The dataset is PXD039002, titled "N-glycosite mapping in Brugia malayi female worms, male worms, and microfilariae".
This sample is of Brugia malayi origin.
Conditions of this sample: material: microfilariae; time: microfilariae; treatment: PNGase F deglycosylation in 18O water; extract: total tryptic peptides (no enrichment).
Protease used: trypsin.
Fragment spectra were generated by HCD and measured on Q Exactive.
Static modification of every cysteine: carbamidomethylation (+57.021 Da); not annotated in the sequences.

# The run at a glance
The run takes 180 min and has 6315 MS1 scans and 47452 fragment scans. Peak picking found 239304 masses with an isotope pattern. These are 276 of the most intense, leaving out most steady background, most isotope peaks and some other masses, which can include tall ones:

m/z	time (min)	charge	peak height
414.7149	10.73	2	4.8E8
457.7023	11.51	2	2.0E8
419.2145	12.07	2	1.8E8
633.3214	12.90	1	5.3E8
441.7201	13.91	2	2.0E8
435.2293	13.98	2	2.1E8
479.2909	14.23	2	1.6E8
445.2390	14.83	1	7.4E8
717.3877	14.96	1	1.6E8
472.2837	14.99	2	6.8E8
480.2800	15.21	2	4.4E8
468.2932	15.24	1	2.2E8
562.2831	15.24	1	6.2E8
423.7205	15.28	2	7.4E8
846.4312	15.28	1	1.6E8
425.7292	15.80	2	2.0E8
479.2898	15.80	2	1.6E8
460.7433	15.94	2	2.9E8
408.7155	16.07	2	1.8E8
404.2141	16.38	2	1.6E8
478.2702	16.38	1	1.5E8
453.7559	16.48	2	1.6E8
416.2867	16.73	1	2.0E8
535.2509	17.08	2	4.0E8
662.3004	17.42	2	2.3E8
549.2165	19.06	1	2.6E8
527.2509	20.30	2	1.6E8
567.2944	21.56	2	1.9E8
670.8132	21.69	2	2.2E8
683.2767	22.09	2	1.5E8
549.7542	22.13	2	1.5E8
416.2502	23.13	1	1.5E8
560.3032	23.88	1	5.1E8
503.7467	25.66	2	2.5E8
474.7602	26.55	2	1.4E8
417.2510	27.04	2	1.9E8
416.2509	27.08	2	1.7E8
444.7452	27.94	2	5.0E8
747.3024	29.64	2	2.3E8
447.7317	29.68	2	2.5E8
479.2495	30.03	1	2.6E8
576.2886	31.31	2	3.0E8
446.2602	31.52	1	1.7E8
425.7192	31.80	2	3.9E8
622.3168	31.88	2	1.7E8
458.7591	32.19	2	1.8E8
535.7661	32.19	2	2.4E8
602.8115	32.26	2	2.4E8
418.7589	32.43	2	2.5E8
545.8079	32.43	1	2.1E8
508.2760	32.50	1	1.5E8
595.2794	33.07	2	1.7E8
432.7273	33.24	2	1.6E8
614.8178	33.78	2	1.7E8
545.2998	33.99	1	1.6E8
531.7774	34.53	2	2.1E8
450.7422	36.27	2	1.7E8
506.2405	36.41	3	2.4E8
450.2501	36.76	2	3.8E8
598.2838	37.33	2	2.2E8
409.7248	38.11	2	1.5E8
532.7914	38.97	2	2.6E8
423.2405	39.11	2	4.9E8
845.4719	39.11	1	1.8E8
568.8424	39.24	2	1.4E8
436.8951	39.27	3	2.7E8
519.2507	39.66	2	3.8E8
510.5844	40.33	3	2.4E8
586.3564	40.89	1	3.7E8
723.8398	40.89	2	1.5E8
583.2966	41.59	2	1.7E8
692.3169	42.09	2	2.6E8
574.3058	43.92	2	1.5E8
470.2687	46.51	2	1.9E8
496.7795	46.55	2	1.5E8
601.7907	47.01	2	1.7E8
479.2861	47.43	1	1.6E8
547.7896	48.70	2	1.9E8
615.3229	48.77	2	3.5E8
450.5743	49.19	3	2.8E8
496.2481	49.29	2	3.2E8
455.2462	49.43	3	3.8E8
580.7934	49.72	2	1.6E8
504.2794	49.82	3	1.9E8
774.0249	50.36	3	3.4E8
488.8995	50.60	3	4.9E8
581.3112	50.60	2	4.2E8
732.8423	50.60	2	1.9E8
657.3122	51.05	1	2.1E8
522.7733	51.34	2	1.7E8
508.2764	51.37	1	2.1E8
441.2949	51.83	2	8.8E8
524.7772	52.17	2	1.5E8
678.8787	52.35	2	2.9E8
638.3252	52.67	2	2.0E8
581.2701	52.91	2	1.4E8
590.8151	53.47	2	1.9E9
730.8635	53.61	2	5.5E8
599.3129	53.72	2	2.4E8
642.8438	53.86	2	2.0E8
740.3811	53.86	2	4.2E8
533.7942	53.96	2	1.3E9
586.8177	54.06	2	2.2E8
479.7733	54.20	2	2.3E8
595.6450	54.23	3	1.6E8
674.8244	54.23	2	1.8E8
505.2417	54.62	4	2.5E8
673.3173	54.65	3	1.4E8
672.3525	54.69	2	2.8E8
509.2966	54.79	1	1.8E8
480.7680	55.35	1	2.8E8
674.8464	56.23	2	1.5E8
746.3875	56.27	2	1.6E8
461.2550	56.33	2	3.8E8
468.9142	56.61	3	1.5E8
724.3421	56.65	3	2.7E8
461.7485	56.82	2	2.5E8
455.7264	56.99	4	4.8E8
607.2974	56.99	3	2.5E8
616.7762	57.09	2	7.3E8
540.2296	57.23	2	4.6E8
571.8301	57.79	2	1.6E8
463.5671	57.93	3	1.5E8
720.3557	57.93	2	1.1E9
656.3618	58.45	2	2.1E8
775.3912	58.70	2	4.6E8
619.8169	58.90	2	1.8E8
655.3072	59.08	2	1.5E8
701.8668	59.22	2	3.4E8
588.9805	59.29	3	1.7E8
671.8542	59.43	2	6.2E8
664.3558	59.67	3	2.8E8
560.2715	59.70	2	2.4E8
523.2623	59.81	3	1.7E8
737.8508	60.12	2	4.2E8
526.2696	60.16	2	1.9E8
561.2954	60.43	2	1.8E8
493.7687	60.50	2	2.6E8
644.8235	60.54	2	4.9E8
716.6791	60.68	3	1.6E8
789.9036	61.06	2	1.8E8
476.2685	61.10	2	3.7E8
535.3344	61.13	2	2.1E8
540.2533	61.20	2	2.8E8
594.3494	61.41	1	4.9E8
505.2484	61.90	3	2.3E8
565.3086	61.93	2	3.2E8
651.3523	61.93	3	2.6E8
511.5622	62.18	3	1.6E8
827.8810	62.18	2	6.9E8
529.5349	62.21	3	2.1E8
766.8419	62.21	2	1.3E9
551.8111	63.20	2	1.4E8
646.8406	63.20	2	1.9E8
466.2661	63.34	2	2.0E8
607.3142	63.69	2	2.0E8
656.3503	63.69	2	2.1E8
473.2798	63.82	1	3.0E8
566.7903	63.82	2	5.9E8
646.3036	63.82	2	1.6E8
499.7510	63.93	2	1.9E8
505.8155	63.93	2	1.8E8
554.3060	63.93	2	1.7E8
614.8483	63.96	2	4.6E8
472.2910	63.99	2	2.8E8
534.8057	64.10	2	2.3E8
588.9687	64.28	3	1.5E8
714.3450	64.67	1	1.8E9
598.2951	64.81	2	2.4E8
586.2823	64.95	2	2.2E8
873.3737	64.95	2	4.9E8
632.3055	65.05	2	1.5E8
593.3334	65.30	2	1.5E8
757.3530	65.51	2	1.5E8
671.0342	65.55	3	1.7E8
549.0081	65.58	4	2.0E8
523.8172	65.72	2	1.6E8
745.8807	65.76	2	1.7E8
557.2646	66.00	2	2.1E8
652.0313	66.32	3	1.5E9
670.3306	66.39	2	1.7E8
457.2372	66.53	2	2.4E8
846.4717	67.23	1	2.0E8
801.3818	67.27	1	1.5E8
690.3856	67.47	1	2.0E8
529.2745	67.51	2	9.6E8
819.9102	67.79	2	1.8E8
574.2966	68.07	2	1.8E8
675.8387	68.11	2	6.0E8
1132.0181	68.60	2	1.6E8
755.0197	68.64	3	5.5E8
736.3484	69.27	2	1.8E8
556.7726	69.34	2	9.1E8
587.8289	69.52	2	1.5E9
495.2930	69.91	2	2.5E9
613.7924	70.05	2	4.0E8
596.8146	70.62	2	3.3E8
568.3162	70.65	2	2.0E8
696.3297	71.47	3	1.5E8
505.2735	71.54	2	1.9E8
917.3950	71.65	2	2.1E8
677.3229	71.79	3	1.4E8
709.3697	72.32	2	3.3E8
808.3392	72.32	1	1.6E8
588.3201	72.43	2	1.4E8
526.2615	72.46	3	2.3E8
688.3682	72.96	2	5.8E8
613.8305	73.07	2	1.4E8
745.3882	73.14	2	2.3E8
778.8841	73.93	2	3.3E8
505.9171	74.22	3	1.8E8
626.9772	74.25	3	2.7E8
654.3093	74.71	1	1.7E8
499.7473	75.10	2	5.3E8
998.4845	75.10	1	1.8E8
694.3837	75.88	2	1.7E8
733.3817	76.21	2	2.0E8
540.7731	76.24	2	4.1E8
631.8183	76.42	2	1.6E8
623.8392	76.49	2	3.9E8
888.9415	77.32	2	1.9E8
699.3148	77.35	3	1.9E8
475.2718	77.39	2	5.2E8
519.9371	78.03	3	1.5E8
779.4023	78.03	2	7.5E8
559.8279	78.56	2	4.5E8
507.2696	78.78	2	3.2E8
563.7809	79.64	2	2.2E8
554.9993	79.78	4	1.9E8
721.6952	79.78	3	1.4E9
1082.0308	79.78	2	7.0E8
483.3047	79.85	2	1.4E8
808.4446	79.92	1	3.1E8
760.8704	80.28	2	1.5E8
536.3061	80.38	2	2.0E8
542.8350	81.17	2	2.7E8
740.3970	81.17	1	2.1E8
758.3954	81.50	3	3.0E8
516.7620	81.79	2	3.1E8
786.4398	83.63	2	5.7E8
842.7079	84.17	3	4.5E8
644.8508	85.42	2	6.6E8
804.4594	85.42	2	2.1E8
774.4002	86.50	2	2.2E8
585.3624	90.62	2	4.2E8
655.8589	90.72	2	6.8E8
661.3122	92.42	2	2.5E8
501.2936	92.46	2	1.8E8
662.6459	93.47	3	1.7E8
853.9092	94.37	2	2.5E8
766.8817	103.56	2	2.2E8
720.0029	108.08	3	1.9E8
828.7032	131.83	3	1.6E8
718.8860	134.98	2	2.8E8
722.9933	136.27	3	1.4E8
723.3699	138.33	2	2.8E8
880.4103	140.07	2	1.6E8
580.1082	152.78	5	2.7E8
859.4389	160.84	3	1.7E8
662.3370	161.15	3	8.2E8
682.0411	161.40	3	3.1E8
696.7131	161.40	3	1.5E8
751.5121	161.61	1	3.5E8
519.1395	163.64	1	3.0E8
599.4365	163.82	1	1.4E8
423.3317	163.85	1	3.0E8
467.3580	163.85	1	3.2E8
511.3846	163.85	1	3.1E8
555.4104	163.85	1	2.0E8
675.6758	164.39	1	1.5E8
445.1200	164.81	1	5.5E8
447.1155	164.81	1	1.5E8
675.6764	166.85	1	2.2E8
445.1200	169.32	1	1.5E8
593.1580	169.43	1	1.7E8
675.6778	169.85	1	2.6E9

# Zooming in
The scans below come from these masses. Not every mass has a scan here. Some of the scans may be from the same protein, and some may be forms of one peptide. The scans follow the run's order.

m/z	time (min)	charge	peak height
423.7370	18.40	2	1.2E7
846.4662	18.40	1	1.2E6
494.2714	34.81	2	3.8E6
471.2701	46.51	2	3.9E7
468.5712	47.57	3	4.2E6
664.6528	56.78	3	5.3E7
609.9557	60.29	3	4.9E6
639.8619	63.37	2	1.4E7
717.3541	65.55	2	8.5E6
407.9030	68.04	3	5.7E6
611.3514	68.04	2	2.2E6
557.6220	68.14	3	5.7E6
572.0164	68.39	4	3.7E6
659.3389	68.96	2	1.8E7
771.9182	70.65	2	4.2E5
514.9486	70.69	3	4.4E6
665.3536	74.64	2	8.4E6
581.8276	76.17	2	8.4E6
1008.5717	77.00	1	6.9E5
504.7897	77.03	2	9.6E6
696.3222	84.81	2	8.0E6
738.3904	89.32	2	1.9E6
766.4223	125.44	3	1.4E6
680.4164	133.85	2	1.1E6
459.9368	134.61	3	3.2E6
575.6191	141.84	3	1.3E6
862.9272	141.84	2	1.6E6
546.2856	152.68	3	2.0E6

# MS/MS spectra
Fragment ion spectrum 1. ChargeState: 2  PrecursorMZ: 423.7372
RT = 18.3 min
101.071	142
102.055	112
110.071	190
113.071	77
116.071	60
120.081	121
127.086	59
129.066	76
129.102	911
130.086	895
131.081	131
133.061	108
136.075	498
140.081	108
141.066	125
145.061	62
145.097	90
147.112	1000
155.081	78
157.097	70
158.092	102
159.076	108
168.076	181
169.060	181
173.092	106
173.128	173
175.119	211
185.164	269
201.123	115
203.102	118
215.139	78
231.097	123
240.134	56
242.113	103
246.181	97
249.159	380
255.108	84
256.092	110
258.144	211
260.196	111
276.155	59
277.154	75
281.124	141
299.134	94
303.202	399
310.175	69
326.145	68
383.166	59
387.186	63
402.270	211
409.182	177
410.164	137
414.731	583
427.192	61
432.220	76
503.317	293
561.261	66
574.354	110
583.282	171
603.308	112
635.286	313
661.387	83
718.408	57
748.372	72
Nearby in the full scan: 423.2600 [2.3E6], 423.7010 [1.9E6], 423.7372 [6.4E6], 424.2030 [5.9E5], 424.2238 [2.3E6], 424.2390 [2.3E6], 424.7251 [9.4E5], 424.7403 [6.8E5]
Interpreted peaks:
147.11 y1
246.18 y2
303.20 y3
402.27 y4
503.32 y5
574.35 y6
661.39 y7
718.41 y8
129.10 y1-H2O
130.09 y1-NH3
168.08 b2-H2O
169.06 b2-NH3
255.11 b3-H2O
256.09 b3-NH3
326.15 b4-H2O
427.19 b5-H2O
583.28 b7-H2O
101.07 a1
158.09 a2
414.73 p-H2O 2+
131.08 internal SA-CO
141.07 internal SA-H2O
145.06 internal GS
145.10 internal AT-CO
155.08 internal AT-H2O
157.10 internal VG
159.08 internal SA
173.09 internal AT
173.13 internal TV-CO
201.12 internal TV
240.13 internal TVG-H2O
258.14 internal TVG
Top candidate: QGSATVGVK
Confidence: almost certain, 99%

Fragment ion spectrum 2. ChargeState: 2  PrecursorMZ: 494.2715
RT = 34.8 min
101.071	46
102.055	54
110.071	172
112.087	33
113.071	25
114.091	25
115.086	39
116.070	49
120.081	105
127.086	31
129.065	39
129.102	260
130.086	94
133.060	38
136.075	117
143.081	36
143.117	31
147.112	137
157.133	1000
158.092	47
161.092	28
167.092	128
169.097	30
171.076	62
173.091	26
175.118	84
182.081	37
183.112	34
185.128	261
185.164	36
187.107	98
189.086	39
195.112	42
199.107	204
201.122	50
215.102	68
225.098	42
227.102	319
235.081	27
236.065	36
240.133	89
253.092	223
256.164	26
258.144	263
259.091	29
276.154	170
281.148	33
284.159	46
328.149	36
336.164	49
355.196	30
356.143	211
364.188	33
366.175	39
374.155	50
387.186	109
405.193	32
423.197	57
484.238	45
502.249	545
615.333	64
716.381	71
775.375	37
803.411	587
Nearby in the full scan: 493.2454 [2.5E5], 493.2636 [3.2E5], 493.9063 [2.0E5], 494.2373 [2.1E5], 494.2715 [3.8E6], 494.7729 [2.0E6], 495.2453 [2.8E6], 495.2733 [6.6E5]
Interpreted peaks:
147.11 y1
276.15 y2
405.19 y3
502.25 y4
615.33 y5
716.38 y6
803.41 y7
185.13 b2
129.10 y1-H2O
130.09 y1-NH3
258.14 y2-H2O
387.19 y3-H2O
484.24 y4-H2O
355.20 b4-H2O
157.13 a2
161.09 internal ST-CO
171.08 internal ST-H2O
183.11 internal IS-H2O
189.09 internal ST
199.11 internal PE-CO
201.12 internal IS
227.10 internal PE
259.09 internal EE
356.14 internal PEE
102.06 Imm-E
Top candidate: AISTLPEEK
Confidence: almost certain, 99%

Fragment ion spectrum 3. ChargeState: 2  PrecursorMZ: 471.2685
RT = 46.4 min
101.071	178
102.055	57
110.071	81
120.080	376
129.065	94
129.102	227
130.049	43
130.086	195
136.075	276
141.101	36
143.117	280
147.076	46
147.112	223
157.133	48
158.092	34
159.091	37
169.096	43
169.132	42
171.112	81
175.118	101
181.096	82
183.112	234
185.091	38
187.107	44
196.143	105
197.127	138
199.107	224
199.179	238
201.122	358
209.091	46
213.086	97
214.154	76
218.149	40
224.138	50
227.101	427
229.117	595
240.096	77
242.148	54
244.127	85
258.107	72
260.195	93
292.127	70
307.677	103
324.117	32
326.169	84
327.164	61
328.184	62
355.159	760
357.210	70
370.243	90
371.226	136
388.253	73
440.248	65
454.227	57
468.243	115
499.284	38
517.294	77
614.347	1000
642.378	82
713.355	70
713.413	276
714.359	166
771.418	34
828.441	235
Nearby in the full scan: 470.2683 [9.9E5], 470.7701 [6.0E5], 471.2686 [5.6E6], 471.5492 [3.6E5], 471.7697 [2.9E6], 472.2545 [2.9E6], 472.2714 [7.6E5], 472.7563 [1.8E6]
Interpreted peaks:
147.11 y1
260.20 y2
388.25 y3
517.29 y4
614.35 y5
307.68 y5 2+
713.41 y6
357.21 y6 2+
828.44 y7
229.12 b2
328.18 b3
129.10 y1-H2O
130.09 y1-NH3
370.24 y3-H2O
371.23 y3-NH3
499.28 y4-H2O
201.12 a2
326.17 internal VPE
355.16 internal PEQ
454.23 internal VPEQ
468.24 internal PEQI
101.07 Imm-Q
102.06 Imm-E
Top candidate: IDVPEQIK
Confidence: almost certain, 99%

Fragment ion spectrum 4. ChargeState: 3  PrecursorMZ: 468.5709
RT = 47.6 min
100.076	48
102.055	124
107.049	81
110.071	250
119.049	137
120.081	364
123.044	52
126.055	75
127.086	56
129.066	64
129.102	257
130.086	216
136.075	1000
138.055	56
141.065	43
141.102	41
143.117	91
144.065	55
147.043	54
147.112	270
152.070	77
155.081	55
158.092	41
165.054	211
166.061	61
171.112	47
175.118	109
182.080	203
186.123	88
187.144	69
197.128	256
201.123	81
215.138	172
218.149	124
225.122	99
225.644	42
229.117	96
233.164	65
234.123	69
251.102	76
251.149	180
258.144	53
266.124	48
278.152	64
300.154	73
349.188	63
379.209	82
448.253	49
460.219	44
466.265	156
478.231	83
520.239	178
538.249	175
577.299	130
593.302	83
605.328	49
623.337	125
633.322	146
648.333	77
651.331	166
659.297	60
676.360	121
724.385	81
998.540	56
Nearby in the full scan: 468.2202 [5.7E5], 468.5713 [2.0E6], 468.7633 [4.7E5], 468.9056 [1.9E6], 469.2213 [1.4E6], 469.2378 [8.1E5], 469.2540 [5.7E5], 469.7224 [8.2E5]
Interpreted peaks:
147.11 y1
278.15 y2
349.19 y3
478.23 y4
577.30 y5
648.33 y6
251.15 b2
379.21 b3
593.30 b5
129.10 y1-H2O
130.09 y1-NH3
460.22 y4-H2O
300.15 internal AVE
102.06 Imm-E
110.07 Imm-H
136.08 Imm-Y
Top candidate: LHQVDYAVEAMK
Confidence: almost certain, 99%

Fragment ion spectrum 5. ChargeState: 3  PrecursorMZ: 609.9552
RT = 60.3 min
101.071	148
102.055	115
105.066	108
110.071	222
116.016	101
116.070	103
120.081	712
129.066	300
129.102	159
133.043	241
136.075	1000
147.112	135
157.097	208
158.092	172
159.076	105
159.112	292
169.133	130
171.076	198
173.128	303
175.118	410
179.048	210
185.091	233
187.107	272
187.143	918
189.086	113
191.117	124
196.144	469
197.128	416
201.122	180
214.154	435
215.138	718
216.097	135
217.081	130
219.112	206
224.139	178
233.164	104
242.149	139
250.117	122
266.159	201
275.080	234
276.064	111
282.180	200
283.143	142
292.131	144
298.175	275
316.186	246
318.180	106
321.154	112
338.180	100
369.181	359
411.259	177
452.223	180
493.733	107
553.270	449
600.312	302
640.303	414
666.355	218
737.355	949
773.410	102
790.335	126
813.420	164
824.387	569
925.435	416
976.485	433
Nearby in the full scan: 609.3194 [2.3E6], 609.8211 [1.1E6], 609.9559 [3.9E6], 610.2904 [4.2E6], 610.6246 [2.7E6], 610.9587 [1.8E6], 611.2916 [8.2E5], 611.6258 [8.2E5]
Interpreted peaks: none
Top candidate: unidentified

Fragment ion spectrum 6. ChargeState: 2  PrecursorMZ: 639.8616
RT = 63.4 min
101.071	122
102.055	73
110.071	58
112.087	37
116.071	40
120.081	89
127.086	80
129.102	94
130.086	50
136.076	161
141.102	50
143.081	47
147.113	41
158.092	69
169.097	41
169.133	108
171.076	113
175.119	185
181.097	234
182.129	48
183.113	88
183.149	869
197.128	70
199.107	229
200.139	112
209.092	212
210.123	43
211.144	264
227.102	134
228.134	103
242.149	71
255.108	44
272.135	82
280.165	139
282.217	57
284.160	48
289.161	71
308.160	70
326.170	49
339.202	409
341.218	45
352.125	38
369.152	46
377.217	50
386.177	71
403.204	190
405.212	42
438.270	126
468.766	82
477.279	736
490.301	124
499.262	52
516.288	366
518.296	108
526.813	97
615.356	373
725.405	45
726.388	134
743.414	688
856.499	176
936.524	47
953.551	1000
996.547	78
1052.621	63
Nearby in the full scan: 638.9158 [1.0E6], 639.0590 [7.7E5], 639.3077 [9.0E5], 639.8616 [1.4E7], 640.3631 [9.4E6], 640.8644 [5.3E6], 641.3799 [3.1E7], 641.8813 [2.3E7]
Interpreted peaks:
175.12 y1
289.16 y2
403.20 y3
516.29 y4
615.36 y5
743.41 y6
856.50 y7
953.55 y8
477.28 y8 2+
1052.62 y9
526.81 y9 2+
227.10 b2
326.17 b3
158.09 y1-NH3
272.14 y2-NH3
386.18 y3-NH3
499.26 y4-NH3
726.39 y6-NH3
936.52 y8-NH3
468.77 y8-NH3 2+
209.09 b2-H2O
308.16 b3-H2O
405.21 b4-H2O
518.30 b5-H2O
102.06 a1
199.11 a2
169.13 internal PV-CO
183.15 internal PI-CO
197.13 internal PV
200.14 internal QV-CO
211.14 internal PI
228.13 internal QV
242.15 internal IQ
339.20 internal PIQ
341.22 internal IQV
438.27 internal VPIQ
101.07 Imm-Q
112.09 Imm-R-NH3
Top candidate: EPVPIQVLNNR
Confidence: almost certain, 99%

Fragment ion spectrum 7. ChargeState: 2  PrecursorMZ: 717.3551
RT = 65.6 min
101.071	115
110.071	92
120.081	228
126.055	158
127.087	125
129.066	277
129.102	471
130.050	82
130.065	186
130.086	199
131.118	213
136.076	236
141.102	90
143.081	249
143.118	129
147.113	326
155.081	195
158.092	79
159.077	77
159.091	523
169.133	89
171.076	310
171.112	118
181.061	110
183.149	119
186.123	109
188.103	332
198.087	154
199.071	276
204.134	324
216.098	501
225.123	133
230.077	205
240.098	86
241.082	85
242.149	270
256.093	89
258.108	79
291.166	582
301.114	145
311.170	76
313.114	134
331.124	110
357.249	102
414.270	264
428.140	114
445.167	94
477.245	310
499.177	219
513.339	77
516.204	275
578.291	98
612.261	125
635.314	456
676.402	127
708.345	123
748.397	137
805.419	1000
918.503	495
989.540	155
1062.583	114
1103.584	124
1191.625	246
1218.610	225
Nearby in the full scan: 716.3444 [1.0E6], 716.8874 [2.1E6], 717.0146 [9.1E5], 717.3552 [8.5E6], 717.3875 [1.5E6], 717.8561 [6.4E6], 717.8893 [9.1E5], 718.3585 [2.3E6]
Interpreted peaks:
147.11 y1
204.13 y2
291.17 y3
477.25 y4
578.29 y5
635.31 y6
748.40 y7
805.42 y8
918.50 y9
989.54 y10
1103.58 y11
1218.61 y12
216.10 b2
331.12 b3
445.17 b4
516.20 b5
129.10 y1-H2O
130.09 y1-NH3
186.12 y2-H2O
198.09 b2-H2O
199.07 b2-NH3
313.11 b3-H2O
428.14 b4-NH3
499.18 b5-NH3
612.26 b6-NH3
188.10 a2
708.35 p-H2O 2+
143.12 internal LG-CO
159.08 internal GT
171.11 internal LG
230.08 internal DN
242.15 internal ALG
301.11 internal DNA
159.09 Imm-W
Top candidate: NTDNALGLGTWSGK
Confidence: almost certain, 99%

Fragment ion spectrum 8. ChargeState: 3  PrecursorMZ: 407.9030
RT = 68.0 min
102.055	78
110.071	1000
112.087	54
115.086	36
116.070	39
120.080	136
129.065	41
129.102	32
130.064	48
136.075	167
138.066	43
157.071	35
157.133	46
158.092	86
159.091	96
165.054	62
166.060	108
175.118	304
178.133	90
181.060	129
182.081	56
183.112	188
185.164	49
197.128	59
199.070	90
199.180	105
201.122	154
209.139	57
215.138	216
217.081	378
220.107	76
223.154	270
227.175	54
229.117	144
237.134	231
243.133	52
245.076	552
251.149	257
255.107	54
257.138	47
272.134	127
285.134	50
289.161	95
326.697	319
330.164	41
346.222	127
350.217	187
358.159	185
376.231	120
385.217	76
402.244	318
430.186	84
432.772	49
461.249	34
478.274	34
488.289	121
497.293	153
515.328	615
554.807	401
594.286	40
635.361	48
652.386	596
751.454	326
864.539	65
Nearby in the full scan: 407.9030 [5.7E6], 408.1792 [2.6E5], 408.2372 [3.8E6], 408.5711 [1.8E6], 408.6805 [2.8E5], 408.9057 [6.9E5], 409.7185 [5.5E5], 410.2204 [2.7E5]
Interpreted peaks:
175.12 y1
289.16 y2
402.24 y3
515.33 y4
652.39 y5
326.70 y5 2+
751.45 y6
376.23 y6 2+
864.54 y7
432.77 y7 2+
497.29 y8 2+
554.81 y9 2+
229.12 b2
358.16 b3
158.09 y1-NH3
272.13 y2-NH3
385.22 y3-NH3
635.36 y5-NH3
488.29 y8-H2O 2+
201.12 a2
330.16 a3
199.18 internal LL-CO
209.14 internal VH-CO
215.14 internal EI-CO
217.08 internal DE-CO
223.15 internal HL-CO
227.18 internal LL
237.13 internal VH
243.13 internal EI
245.08 internal DE
251.15 internal HL
350.22 internal IVH
478.27 internal HLLN
102.06 Imm-E
110.07 Imm-H
112.09 Imm-R-NH3
Top candidate: LDEIVHLLNR
Confidence: almost certain, 99%

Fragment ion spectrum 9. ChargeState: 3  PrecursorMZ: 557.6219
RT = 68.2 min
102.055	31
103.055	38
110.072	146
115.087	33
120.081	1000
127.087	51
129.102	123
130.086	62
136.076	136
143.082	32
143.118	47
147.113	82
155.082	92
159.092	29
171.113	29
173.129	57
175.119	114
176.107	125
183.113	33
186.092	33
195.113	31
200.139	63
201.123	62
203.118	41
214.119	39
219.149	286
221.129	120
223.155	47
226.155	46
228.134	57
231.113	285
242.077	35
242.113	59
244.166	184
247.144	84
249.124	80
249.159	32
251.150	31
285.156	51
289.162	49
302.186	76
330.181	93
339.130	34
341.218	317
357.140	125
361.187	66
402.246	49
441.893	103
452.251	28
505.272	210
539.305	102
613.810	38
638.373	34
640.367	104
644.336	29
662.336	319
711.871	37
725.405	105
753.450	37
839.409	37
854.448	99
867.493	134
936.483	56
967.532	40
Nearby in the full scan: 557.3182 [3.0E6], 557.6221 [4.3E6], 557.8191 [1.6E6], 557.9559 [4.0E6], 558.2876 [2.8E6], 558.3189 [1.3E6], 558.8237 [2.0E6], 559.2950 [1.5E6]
Interpreted peaks:
175.12 y1
289.16 y2
402.25 y3
539.31 y4
638.37 y5
725.41 y6
854.45 y7
967.53 y8
613.81 y11 2+
662.34 y12 2+
441.89 y12 3+
711.87 y13 2+
249.12 b2
231.11 b2-H2O
330.18 b3-H2O
221.13 a2
127.09 internal PG-CO
155.08 internal PG
173.13 internal TV-CO
183.11 internal TV-H2O
200.14 internal IN-CO
201.12 internal TV
223.16 internal HI-CO
228.13 internal IN
242.11 internal PGS
251.15 internal HI
357.14 internal PGSD
102.06 Imm-E
110.07 Imm-H
120.08 Imm-F
Top candidate: FTVPGSDIESVHINR
Confidence: almost certain, 99%

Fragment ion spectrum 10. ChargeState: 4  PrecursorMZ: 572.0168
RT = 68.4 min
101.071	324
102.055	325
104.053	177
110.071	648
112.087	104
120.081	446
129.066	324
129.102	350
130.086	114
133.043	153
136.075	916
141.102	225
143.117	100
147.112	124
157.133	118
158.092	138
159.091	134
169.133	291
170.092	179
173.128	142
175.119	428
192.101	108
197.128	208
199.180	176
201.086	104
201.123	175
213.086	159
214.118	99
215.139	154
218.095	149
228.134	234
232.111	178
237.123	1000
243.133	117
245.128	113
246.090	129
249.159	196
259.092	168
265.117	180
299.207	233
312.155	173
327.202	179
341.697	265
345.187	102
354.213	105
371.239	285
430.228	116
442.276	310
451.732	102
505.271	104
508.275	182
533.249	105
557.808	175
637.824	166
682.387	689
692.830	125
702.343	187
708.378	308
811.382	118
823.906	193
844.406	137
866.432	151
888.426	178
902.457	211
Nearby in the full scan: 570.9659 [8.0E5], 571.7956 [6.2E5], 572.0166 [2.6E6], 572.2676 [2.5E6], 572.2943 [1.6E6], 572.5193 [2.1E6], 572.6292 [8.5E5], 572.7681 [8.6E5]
Interpreted peaks:
175.12 y1
371.24 y3
442.28 y4
708.38 y6
902.46 y8
451.73 y8 2+
508.28 y9 2+
557.81 y10 2+
637.82 y11 2+
702.34 y12 2+
823.91 y15 2+
888.43 y16 2+
265.12 b2
158.09 y1-NH3
354.21 y3-NH3
237.12 a2
169.13 internal PV-CO
197.13 internal PV
201.09 internal EA
218.10 internal NM-CO
246.09 internal NM
102.06 Imm-E
104.05 Imm-M
110.07 Imm-H
112.09 Imm-R-NH3
133.04 Imm-C(cam)
136.08 Imm-Y
Top candidate: TYNMESGVECVLGHHEAPVR
Confidence: almost certain, 99%

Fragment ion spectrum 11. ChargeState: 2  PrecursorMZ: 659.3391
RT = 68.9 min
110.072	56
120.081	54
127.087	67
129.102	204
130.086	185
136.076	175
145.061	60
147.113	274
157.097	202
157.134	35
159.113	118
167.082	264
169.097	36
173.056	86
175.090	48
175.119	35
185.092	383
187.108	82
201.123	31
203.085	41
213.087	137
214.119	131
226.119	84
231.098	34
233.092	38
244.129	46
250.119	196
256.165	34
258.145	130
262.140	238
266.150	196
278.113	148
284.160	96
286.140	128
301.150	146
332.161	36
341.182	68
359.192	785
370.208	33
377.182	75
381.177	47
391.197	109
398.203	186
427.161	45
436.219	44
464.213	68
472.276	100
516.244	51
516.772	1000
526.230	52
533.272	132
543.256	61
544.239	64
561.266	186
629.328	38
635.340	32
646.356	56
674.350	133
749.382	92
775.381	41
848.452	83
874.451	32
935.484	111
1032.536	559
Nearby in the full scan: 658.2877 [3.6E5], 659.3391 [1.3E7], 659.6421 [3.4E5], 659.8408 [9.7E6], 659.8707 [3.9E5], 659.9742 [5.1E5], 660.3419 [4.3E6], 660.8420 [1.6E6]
Interpreted peaks:
147.11 y1
262.14 y2
359.19 y3
472.28 y4
635.34 y5
749.38 y6
848.45 y7
935.48 y8
1032.54 y9
516.77 y9 2+
173.06 b2
286.14 b3
129.10 y1-H2O
130.09 y1-NH3
244.13 y2-H2O
341.18 y3-H2O
145.06 a2
258.15 a3
157.10 internal PS-CO
159.11 internal SV-CO
167.08 internal PS-H2O
169.10 internal SV-H2O
185.09 internal PS
187.11 internal SV
213.09 internal PD
214.12 internal VN
250.12 internal NY-CO
266.15 internal PSV-H2O
278.11 internal NY
284.16 internal PSV
301.15 internal SVN
377.18 internal VNY
391.20 internal NYI
398.20 internal PSVN
464.21 internal SVNY
561.27 internal PSVNY
674.35 internal PSVNYI
136.08 Imm-Y
Top candidate: DGIPSVNYIPDK
Confidence: almost certain, 99%

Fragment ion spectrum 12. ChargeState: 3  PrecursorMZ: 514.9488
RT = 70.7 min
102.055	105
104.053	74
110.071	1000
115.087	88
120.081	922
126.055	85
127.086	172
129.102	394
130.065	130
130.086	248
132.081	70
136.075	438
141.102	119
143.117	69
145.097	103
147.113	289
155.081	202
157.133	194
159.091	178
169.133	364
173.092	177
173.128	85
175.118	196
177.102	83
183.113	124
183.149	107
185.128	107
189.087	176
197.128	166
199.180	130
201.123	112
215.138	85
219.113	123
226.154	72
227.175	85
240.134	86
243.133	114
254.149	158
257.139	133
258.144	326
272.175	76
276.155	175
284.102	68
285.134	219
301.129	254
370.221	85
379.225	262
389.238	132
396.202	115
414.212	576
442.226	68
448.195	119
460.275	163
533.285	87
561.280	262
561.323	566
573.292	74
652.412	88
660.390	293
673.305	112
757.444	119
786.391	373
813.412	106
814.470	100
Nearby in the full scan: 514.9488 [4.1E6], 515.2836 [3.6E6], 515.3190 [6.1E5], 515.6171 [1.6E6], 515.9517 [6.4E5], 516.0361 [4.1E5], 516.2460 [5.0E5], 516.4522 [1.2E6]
Interpreted peaks:
147.11 y1
276.16 y2
389.24 y3
460.28 y4
561.32 y5
660.39 y6
757.44 y7
379.23 y7 2+
814.47 y8
414.21 b3
561.28 b4
786.39 b7
442.23 b8 2+
129.10 y1-H2O
130.09 y1-NH3
258.14 y2-H2O
370.22 y7-H2O 2+
396.20 b3-H2O
533.29 a4
127.09 internal GP-CO
145.10 internal TA-CO
155.08 internal GP
157.13 internal AL-CO
169.13 internal PV-CO
173.09 internal TA
173.13 internal VT-CO
183.11 internal VT-H2O
185.13 internal AL
197.13 internal PV
201.12 internal VT
215.14 internal LE-CO
243.13 internal LE
254.15 internal GPV
257.14 internal HF-CO
285.13 internal HF
301.13 internal YH
448.20 internal YHF
102.06 Imm-E
110.07 Imm-H
120.08 Imm-F
136.08 Imm-Y
Top candidate: IYHFPAGPVTALEK
Confidence: almost certain, 99%

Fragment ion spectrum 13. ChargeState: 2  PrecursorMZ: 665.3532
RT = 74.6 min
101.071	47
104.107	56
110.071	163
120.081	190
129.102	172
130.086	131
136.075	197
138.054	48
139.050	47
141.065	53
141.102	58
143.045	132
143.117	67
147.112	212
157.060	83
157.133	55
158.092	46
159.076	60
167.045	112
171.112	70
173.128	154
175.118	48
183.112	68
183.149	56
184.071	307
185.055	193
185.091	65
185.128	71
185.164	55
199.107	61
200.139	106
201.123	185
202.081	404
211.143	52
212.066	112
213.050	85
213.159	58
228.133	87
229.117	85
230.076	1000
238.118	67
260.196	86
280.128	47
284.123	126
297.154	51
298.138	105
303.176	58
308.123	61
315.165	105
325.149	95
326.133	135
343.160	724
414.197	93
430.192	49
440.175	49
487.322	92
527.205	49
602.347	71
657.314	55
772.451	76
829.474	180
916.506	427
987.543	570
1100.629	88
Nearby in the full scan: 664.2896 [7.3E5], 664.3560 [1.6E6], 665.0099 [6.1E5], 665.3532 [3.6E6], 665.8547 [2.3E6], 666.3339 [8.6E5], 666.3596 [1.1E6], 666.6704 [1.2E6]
Interpreted peaks:
147.11 y1
260.20 y2
487.32 y4
602.35 y5
772.45 y7
829.47 y8
916.51 y9
987.54 y10
1100.63 y11
230.08 b2
343.16 b3
414.20 b4
129.10 y1-H2O
130.09 y1-NH3
212.07 b2-H2O
213.05 b2-NH3
325.15 b3-H2O
326.13 b3-NH3
202.08 a2
315.17 a3
141.07 internal AS-H2O
143.12 internal GL-CO
157.13 internal IA-CO
159.08 internal AS
171.11 internal GL
185.13 internal IA
200.14 internal NL-CO
201.12 internal DI-CO
228.13 internal NL
229.12 internal DI
Top candidate: NDIASGGLDNLIK
Confidence: almost certain, 99%

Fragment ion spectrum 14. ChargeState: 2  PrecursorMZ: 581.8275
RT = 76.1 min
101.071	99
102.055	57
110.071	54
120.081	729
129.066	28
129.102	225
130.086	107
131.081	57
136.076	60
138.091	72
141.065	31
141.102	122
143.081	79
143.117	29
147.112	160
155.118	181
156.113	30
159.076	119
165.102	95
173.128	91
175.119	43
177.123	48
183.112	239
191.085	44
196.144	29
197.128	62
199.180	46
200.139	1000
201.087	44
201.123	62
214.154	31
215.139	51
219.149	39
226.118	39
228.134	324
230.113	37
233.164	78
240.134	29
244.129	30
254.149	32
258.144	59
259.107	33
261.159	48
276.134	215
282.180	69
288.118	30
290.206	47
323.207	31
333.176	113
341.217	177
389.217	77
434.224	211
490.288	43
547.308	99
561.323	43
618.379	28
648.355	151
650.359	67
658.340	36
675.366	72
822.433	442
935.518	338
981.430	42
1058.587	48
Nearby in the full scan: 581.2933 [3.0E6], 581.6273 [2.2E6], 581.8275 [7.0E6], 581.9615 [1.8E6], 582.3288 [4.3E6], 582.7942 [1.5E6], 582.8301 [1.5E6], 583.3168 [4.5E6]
Interpreted peaks:
147.11 y1
333.18 y3
434.22 y4
547.31 y5
675.37 y6
822.43 y7
935.52 y8
228.13 b2
341.22 b3
129.10 y1-H2O
130.09 y1-NH3
258.14 y2-H2O
658.34 y6-NH3
323.21 b3-H2O
200.14 a2
131.08 internal TG-CO
141.07 internal TG-H2O
159.08 internal TG
197.13 internal IT-H2O
215.14 internal IT
233.16 internal IF-CO
261.16 internal IF
276.13 internal FQ
288.12 internal TGE
389.22 internal IFQ
101.07 Imm-Q
102.06 Imm-E
120.08 Imm-F
Top candidate: NLIFQITGEK
Confidence: almost certain, 99%

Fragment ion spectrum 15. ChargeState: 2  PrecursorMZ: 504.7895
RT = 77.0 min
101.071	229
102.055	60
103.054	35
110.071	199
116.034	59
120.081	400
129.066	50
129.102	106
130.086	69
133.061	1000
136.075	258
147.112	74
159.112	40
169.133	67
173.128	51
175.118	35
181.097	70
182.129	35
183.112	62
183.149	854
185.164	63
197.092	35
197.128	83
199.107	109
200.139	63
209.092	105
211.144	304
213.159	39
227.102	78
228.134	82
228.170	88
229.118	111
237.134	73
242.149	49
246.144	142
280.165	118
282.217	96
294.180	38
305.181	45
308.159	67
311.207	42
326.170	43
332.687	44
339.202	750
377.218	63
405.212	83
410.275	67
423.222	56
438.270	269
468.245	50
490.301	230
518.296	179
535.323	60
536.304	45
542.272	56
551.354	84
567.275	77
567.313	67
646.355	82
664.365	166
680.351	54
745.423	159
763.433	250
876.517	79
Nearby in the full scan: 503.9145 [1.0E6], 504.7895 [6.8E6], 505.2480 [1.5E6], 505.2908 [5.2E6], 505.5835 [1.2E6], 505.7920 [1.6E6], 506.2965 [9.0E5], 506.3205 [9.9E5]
Compared with scan 6, this peptide measures about 270.14 Da lighter. Shared peaks include scan 6's b2 and b3. Shifted by that mass: scan 6's y3 to 133.06 (y1 here), y4 to 246.14 (y2 here).
Interpreted peaks:
133.06 y1
246.14 y2
227.10 b2
326.17 b3
423.22 b4
536.30 b5
664.37 b6
763.43 b7
876.52 b8
116.03 y1-NH3
228.13 y2-H2O
229.12 y2-NH3
209.09 b2-H2O
308.16 b3-H2O
405.21 b4-H2O
518.30 b5-H2O
646.36 b6-H2O
745.42 b7-H2O
102.06 a1
199.11 a2
294.18 internal PVP
339.20 internal PIQ
438.27 internal VPIQ
535.32 internal PVPIQ
551.35 internal PIQVL
101.07 Imm-Q
Top candidate: EPVPIQVLN
Confidence: almost certain, 99%

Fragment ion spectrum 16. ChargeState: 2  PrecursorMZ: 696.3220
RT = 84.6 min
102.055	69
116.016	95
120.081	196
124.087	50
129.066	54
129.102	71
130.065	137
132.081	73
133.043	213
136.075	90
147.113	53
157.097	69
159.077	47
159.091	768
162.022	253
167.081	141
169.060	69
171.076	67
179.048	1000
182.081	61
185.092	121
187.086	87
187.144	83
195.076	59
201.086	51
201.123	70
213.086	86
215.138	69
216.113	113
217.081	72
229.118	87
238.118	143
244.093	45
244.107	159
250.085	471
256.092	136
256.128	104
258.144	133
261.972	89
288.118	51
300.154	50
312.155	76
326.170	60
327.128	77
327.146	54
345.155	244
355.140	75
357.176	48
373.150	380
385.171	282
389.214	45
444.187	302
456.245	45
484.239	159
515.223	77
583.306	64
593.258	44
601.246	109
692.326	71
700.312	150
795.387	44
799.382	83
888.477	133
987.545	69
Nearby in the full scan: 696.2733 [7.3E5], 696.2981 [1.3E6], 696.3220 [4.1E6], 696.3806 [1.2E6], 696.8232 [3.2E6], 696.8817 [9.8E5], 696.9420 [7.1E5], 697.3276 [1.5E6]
Interpreted peaks:
179.05 y1
250.09 y2
593.26 y5
692.33 y6
217.08 b2
601.25 b6
700.31 b7
799.38 b8
238.12 internal PSA-H2O
256.13 internal PSA
288.12 internal SAE
300.15 internal AEV
385.17 internal PSAE
484.24 internal PSAEV
583.31 internal PSAEVV
102.06 Imm-E
133.04 Imm-C(cam)
Top candidate: TDPSAEVVETLAC
Confidence: almost certain, 99%

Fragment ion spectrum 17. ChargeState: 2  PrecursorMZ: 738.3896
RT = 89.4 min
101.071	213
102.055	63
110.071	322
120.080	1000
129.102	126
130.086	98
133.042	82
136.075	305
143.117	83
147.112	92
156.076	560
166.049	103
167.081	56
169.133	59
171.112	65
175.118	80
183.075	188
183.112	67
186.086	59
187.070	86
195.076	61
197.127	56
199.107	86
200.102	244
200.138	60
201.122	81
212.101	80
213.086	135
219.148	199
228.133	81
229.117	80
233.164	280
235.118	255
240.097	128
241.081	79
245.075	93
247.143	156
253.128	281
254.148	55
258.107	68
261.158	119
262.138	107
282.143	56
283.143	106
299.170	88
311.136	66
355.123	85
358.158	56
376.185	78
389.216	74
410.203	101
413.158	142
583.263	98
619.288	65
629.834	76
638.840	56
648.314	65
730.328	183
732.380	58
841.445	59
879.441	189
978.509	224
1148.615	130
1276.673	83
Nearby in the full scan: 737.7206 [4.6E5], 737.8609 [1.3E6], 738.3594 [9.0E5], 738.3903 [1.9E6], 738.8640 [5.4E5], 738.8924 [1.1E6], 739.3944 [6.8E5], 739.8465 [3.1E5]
Interpreted peaks:
147.11 y1
262.14 y2
619.29 y5
732.38 y6
879.44 y7
978.51 y8
1148.62 y10
1276.67 y11
638.84 y11 2+
200.10 b2
129.10 y1-H2O
130.09 y1-NH3
629.83 y11-H2O 2+
183.08 b2-NH3
311.14 b3-NH3
299.17 internal QGI
358.16 internal LDE
376.19 internal FLD
101.07 Imm-Q
102.06 Imm-E
120.08 Imm-F
Top candidate: AQQGIVFLDEIDK
Confidence: almost certain, 99%

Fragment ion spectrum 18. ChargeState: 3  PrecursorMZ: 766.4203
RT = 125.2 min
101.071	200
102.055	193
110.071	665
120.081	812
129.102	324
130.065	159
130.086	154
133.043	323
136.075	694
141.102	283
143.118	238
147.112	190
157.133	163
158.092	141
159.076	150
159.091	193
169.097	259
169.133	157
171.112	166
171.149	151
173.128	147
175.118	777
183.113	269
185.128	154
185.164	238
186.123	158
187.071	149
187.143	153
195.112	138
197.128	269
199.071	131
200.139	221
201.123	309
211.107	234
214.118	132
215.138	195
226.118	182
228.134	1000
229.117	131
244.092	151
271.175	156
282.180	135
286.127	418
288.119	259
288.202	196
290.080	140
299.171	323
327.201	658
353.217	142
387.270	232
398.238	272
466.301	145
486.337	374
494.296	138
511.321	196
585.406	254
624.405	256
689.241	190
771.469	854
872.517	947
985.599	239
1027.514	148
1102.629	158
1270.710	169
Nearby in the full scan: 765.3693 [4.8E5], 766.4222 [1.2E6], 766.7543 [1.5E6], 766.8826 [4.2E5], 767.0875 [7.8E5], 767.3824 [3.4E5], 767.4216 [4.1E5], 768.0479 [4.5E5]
Interpreted peaks:
175.12 y1
288.20 y2
387.27 y3
486.34 y4
585.41 y5
771.47 y7
872.52 y8
985.60 y9
228.13 b2
327.20 b3
511.32 b5
624.41 b6
1027.51 b10
158.09 y1-NH3
271.18 y2-NH3
211.11 b2-NH3
494.30 b5-NH3
200.14 a2
288.12 internal TGE
299.17 internal ALGG
398.24 internal NVLA
102.06 Imm-E
133.04 Imm-C(cam)
Top candidate: LNVLALGGCEPAN(+0.98)ITGEVVVIR selected as M+2
Confidence: highly likely, 85%

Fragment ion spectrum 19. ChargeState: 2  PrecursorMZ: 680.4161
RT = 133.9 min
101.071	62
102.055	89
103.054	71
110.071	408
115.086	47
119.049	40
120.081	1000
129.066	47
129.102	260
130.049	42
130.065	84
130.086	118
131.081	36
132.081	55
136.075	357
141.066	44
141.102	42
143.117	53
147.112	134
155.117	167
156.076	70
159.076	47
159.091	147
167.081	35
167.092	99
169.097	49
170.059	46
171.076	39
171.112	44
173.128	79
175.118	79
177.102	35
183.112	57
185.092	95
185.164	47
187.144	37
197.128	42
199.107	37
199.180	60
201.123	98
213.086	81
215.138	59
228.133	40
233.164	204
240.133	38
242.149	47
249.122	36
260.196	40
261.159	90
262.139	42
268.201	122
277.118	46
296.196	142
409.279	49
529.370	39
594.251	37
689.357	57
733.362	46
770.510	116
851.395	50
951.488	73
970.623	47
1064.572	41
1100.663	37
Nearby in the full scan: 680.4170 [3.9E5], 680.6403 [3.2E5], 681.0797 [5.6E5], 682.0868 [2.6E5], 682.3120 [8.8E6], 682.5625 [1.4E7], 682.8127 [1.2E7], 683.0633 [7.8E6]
Interpreted peaks:
147.11 y1
260.20 y2
529.37 y5
770.51 y8
970.62 y10
261.16 b2
129.10 y1-H2O
130.09 y1-NH3
233.16 a2
242.15 internal LGA
102.06 Imm-E
120.08 Imm-F
Top candidate: LFESLGAIGVLIK
Confidence: almost certain, 99%

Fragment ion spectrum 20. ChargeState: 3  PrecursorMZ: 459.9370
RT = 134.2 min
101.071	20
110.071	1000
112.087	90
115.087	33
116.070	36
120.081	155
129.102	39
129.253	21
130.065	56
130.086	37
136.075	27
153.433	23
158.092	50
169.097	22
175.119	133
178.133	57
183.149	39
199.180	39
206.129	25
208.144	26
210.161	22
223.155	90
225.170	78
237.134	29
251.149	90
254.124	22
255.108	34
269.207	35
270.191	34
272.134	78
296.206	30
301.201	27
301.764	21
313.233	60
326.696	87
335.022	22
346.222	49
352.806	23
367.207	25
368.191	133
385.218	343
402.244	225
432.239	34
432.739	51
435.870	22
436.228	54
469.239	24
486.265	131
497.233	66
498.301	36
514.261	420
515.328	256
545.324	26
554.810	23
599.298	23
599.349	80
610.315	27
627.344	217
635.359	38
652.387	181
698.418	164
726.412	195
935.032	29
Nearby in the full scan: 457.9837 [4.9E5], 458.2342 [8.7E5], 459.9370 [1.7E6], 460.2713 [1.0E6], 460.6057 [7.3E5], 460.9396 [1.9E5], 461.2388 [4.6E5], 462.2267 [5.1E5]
Compared with scan 8, the neutral mass is about 156.10 Da heavier. Shared peaks include scan 8's y1, y3, y4, y5, y5 2+ and y9 2+. Moved by the same mass: that scan's b2 to 385.22 (b3 here), b3 to 514.26 (b4 here).
Interpreted peaks:
175.12 y1
402.24 y3
515.33 y4
652.39 y5
326.70 y5 2+
554.81 y9 2+
270.19 b2
385.22 b3
514.26 b4
627.34 b5
726.41 b6
432.24 b7 2+
545.32 b9 2+
158.09 y1-NH3
272.13 y2-NH3
498.30 y4-NH3
635.36 y5-NH3
367.21 b3-H2O
368.19 b3-NH3
497.23 b4-NH3
610.32 b5-NH3
486.27 a4
599.35 a5
698.42 a6
223.16 internal HL-CO
237.13 internal VH
251.15 internal HL
110.07 Imm-H
112.09 Imm-R-NH3
Top candidate: RLDEIVHLLNR
Confidence: almost certain, 99%

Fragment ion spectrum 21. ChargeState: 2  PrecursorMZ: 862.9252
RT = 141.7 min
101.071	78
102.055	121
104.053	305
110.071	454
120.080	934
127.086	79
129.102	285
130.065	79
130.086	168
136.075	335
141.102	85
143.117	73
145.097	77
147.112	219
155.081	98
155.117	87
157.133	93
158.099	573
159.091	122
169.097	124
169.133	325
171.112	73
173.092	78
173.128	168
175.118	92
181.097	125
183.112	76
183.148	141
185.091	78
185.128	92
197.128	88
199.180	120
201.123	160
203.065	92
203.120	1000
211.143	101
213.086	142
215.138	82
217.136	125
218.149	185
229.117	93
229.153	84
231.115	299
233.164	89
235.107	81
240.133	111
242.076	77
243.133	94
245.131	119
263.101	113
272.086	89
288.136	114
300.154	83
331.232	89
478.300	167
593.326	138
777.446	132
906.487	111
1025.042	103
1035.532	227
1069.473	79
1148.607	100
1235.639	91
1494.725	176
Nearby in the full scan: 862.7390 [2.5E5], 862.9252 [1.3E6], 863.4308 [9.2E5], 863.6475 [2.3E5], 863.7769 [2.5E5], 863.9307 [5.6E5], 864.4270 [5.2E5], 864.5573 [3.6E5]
Interpreted peaks:
147.11 y1
218.15 y2
331.23 y3
478.30 y4
593.33 y5
777.45 y7
906.49 y8
1035.53 y9
1148.61 y10
1235.64 y11
1494.73 y14
231.12 b2
288.14 b3
129.10 y1-H2O
130.09 y1-NH3
201.12 y2-NH3
203.12 a2
157.13 internal AI-CO
185.13 internal AI
203.07 internal SD
215.14 internal LE-CO
229.12 internal ID
235.11 internal DF-CO
243.13 internal LE
263.10 internal DF
300.15 internal AID
102.06 Imm-E
104.05 Imm-M
120.08 Imm-F
Top candidate: MVGSDSLEEAIDFLAK
Confidence: almost certain, 99%

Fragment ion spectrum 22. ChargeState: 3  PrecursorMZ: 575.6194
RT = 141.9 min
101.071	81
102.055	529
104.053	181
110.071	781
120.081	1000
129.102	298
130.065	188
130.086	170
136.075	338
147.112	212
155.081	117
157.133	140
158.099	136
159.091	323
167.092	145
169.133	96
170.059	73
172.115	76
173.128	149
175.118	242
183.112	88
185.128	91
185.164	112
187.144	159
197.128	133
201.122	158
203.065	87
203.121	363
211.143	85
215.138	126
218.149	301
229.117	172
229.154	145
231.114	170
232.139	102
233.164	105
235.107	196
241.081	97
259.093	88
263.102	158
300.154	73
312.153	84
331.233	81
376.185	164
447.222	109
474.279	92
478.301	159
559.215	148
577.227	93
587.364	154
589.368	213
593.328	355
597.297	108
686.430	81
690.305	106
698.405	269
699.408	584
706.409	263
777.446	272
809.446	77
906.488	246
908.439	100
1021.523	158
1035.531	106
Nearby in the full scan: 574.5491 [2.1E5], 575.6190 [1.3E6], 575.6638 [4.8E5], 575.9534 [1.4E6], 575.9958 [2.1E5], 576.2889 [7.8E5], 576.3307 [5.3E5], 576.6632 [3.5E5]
The same neutral mass as scan 21, at another charge and at about the same time. The peaks in common include scan 21's y1, y2, y3, y4, y5, y7, y8 and y9.
Interpreted peaks:
147.11 y1
218.15 y2
331.23 y3
478.30 y4
593.33 y5
706.41 y6
777.45 y7
906.49 y8
1035.53 y9
231.11 b2
577.23 b6
690.31 b7
129.10 y1-H2O
130.09 y1-NH3
201.12 y2-NH3
559.22 b6-H2O
203.12 a2
300.15 internal AID
376.19 internal IDF
447.22 internal AIDF
102.06 Imm-E
104.05 Imm-M
120.08 Imm-F
Top candidate: MVGSDSLEEAIDFLAK
Confidence: almost certain, 99%

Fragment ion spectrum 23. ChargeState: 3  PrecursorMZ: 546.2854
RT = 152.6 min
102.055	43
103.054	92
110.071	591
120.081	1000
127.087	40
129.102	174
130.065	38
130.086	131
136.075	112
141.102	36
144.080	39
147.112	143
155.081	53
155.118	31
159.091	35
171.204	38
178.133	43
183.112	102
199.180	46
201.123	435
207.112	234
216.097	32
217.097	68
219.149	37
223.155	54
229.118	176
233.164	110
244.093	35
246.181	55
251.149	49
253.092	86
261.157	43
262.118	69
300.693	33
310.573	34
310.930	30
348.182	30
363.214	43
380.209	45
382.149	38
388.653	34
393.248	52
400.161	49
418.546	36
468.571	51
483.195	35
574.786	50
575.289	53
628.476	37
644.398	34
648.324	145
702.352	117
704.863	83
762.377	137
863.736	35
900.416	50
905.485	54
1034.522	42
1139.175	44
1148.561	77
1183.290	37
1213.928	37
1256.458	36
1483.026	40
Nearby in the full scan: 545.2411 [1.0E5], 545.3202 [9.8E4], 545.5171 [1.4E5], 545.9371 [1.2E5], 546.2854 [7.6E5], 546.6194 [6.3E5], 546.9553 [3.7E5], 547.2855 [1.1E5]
Interpreted peaks:
147.11 y1
246.18 y2
393.25 y3
905.49 y7
1034.52 y8
1148.56 y9
574.79 y9 2+
648.32 y10 2+
704.86 y11 2+
762.38 y12 2+
229.12 b2
129.10 y1-H2O
130.09 y1-NH3
201.12 a2
216.10 internal NE-CO
223.16 internal HL-CO
233.16 internal IF-CO
244.09 internal NE
251.15 internal HL
253.09 internal DH
261.16 internal IF
262.12 internal FN
400.16 internal FDH
102.06 Imm-E
110.07 Imm-H
120.08 Imm-F
575.29 y9 2+ isotope
Top candidate: IDIFNEFDHLFVK
Confidence: almost certain, 99%

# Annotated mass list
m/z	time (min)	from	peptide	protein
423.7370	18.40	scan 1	QGSATVGVK	bma-pas-6
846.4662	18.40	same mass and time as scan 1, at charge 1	QGSATVGVK	bma-pas-6
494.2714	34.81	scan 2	AISTLPEEK	Bma-ran-3
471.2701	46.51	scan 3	IDVPEQIK	Bma-ran-3
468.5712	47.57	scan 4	LHQVDYAVEAMK	bma-pas-6
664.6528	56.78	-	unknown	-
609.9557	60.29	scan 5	unknown	-
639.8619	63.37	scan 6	EPVPIQVLNNR	bma-pas-6
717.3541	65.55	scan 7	NTDNALGLGTWSGK	Bma-ran-3
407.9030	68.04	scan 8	LDEIVHLLNR	Carboxypeptidase Q (A0A1U7F0Y6)
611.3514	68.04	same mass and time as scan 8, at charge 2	LDEIVHLLNR	Carboxypeptidase Q (A0A1U7F0Y6)
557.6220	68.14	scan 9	FTVPGSDIESVHINR	ATP-dependent Clp protease, ATP-binding subunit, putative (A0A0J9XLH7)
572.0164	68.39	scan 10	TYNMESGVECVLGHHEAPVR	Bma-bub-3
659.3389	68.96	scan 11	DGIPSVNYIPDK	Carboxypeptidase Q (A0A1U7F0Y6)
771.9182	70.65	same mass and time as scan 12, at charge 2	IYHFPAGPVTALEK	Bma-bub-3
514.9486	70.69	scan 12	IYHFPAGPVTALEK	Bma-bub-3
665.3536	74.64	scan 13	NDIASGGLDNLIK	Bma-bub-3
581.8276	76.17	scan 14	NLIFQITGEK	Carboxypeptidase Q (A0A1U7F0Y6)
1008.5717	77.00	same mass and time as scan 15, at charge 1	EPVPIQVLN	bma-pas-6
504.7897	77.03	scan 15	EPVPIQVLN	bma-pas-6
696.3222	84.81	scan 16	TDPSAEVVETLAC	bma-pas-6
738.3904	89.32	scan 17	AQQGIVFLDEIDK	ATP-dependent Clp protease, ATP-binding subunit, putative (A0A0J9XLH7)
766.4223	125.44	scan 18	LNVLALGGCEPAN(+0.98)ITGEVVVIR selected as M+2	Carboxypeptidase Q (A0A1U7F0Y6)
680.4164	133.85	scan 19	LFESLGAIGVLIK	Carboxypeptidase Q (A0A1U7F0Y6)
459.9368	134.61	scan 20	RLDEIVHLLNR	Carboxypeptidase Q (A0A1U7F0Y6)
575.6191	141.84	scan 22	MVGSDSLEEAIDFLAK	Carboxypeptidase Q (A0A1U7F0Y6)
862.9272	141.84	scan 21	MVGSDSLEEAIDFLAK	Carboxypeptidase Q (A0A1U7F0Y6)
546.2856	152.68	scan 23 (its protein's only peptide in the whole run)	IDIFNEFDHLFVK	Bma-nol-6 (rests on one peptide)

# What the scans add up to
- Scans 1, 4, 6, 15 and 16: 5 peptides of Proteasome subunit alpha type (bma-pas-6, A0A0K0J8C5). These scans cover residues 19-39, 101-111 and 147-159 of its 259 residues.
- Scans 2, 3 and 7: 3 peptides of BMA-RAN-3, isoform c (Bma-ran-3, A0A1I9G6L6). These scans cover residues 167-175, 447-460 and 473-480 of its 562 residues.
- Scans 8, 11, 14, 18, 19, 20, 21 and 22: 7 peptides of Carboxypeptidase Q (Bm9816, A0A1U7F0Y6). These scans cover residues 63-78, 116-137, 173-185, 248-257, 372-382 and 404-415 of its 462 residues.
- Scans 9 and 17: 2 peptides of ATP-dependent Clp protease, ATP-binding subunit, putative (Bm4855, A0A0J9XLH7). These scans cover residues 319-331 and 538-552 of its 572 residues.
- Scans 10, 12 and 13: 3 peptides of BMA-BUB-3, isoform d (Bma-bub-3, A0A1P6BLI1). These scans cover residues 46-59 and 77-109 of its 338 residues.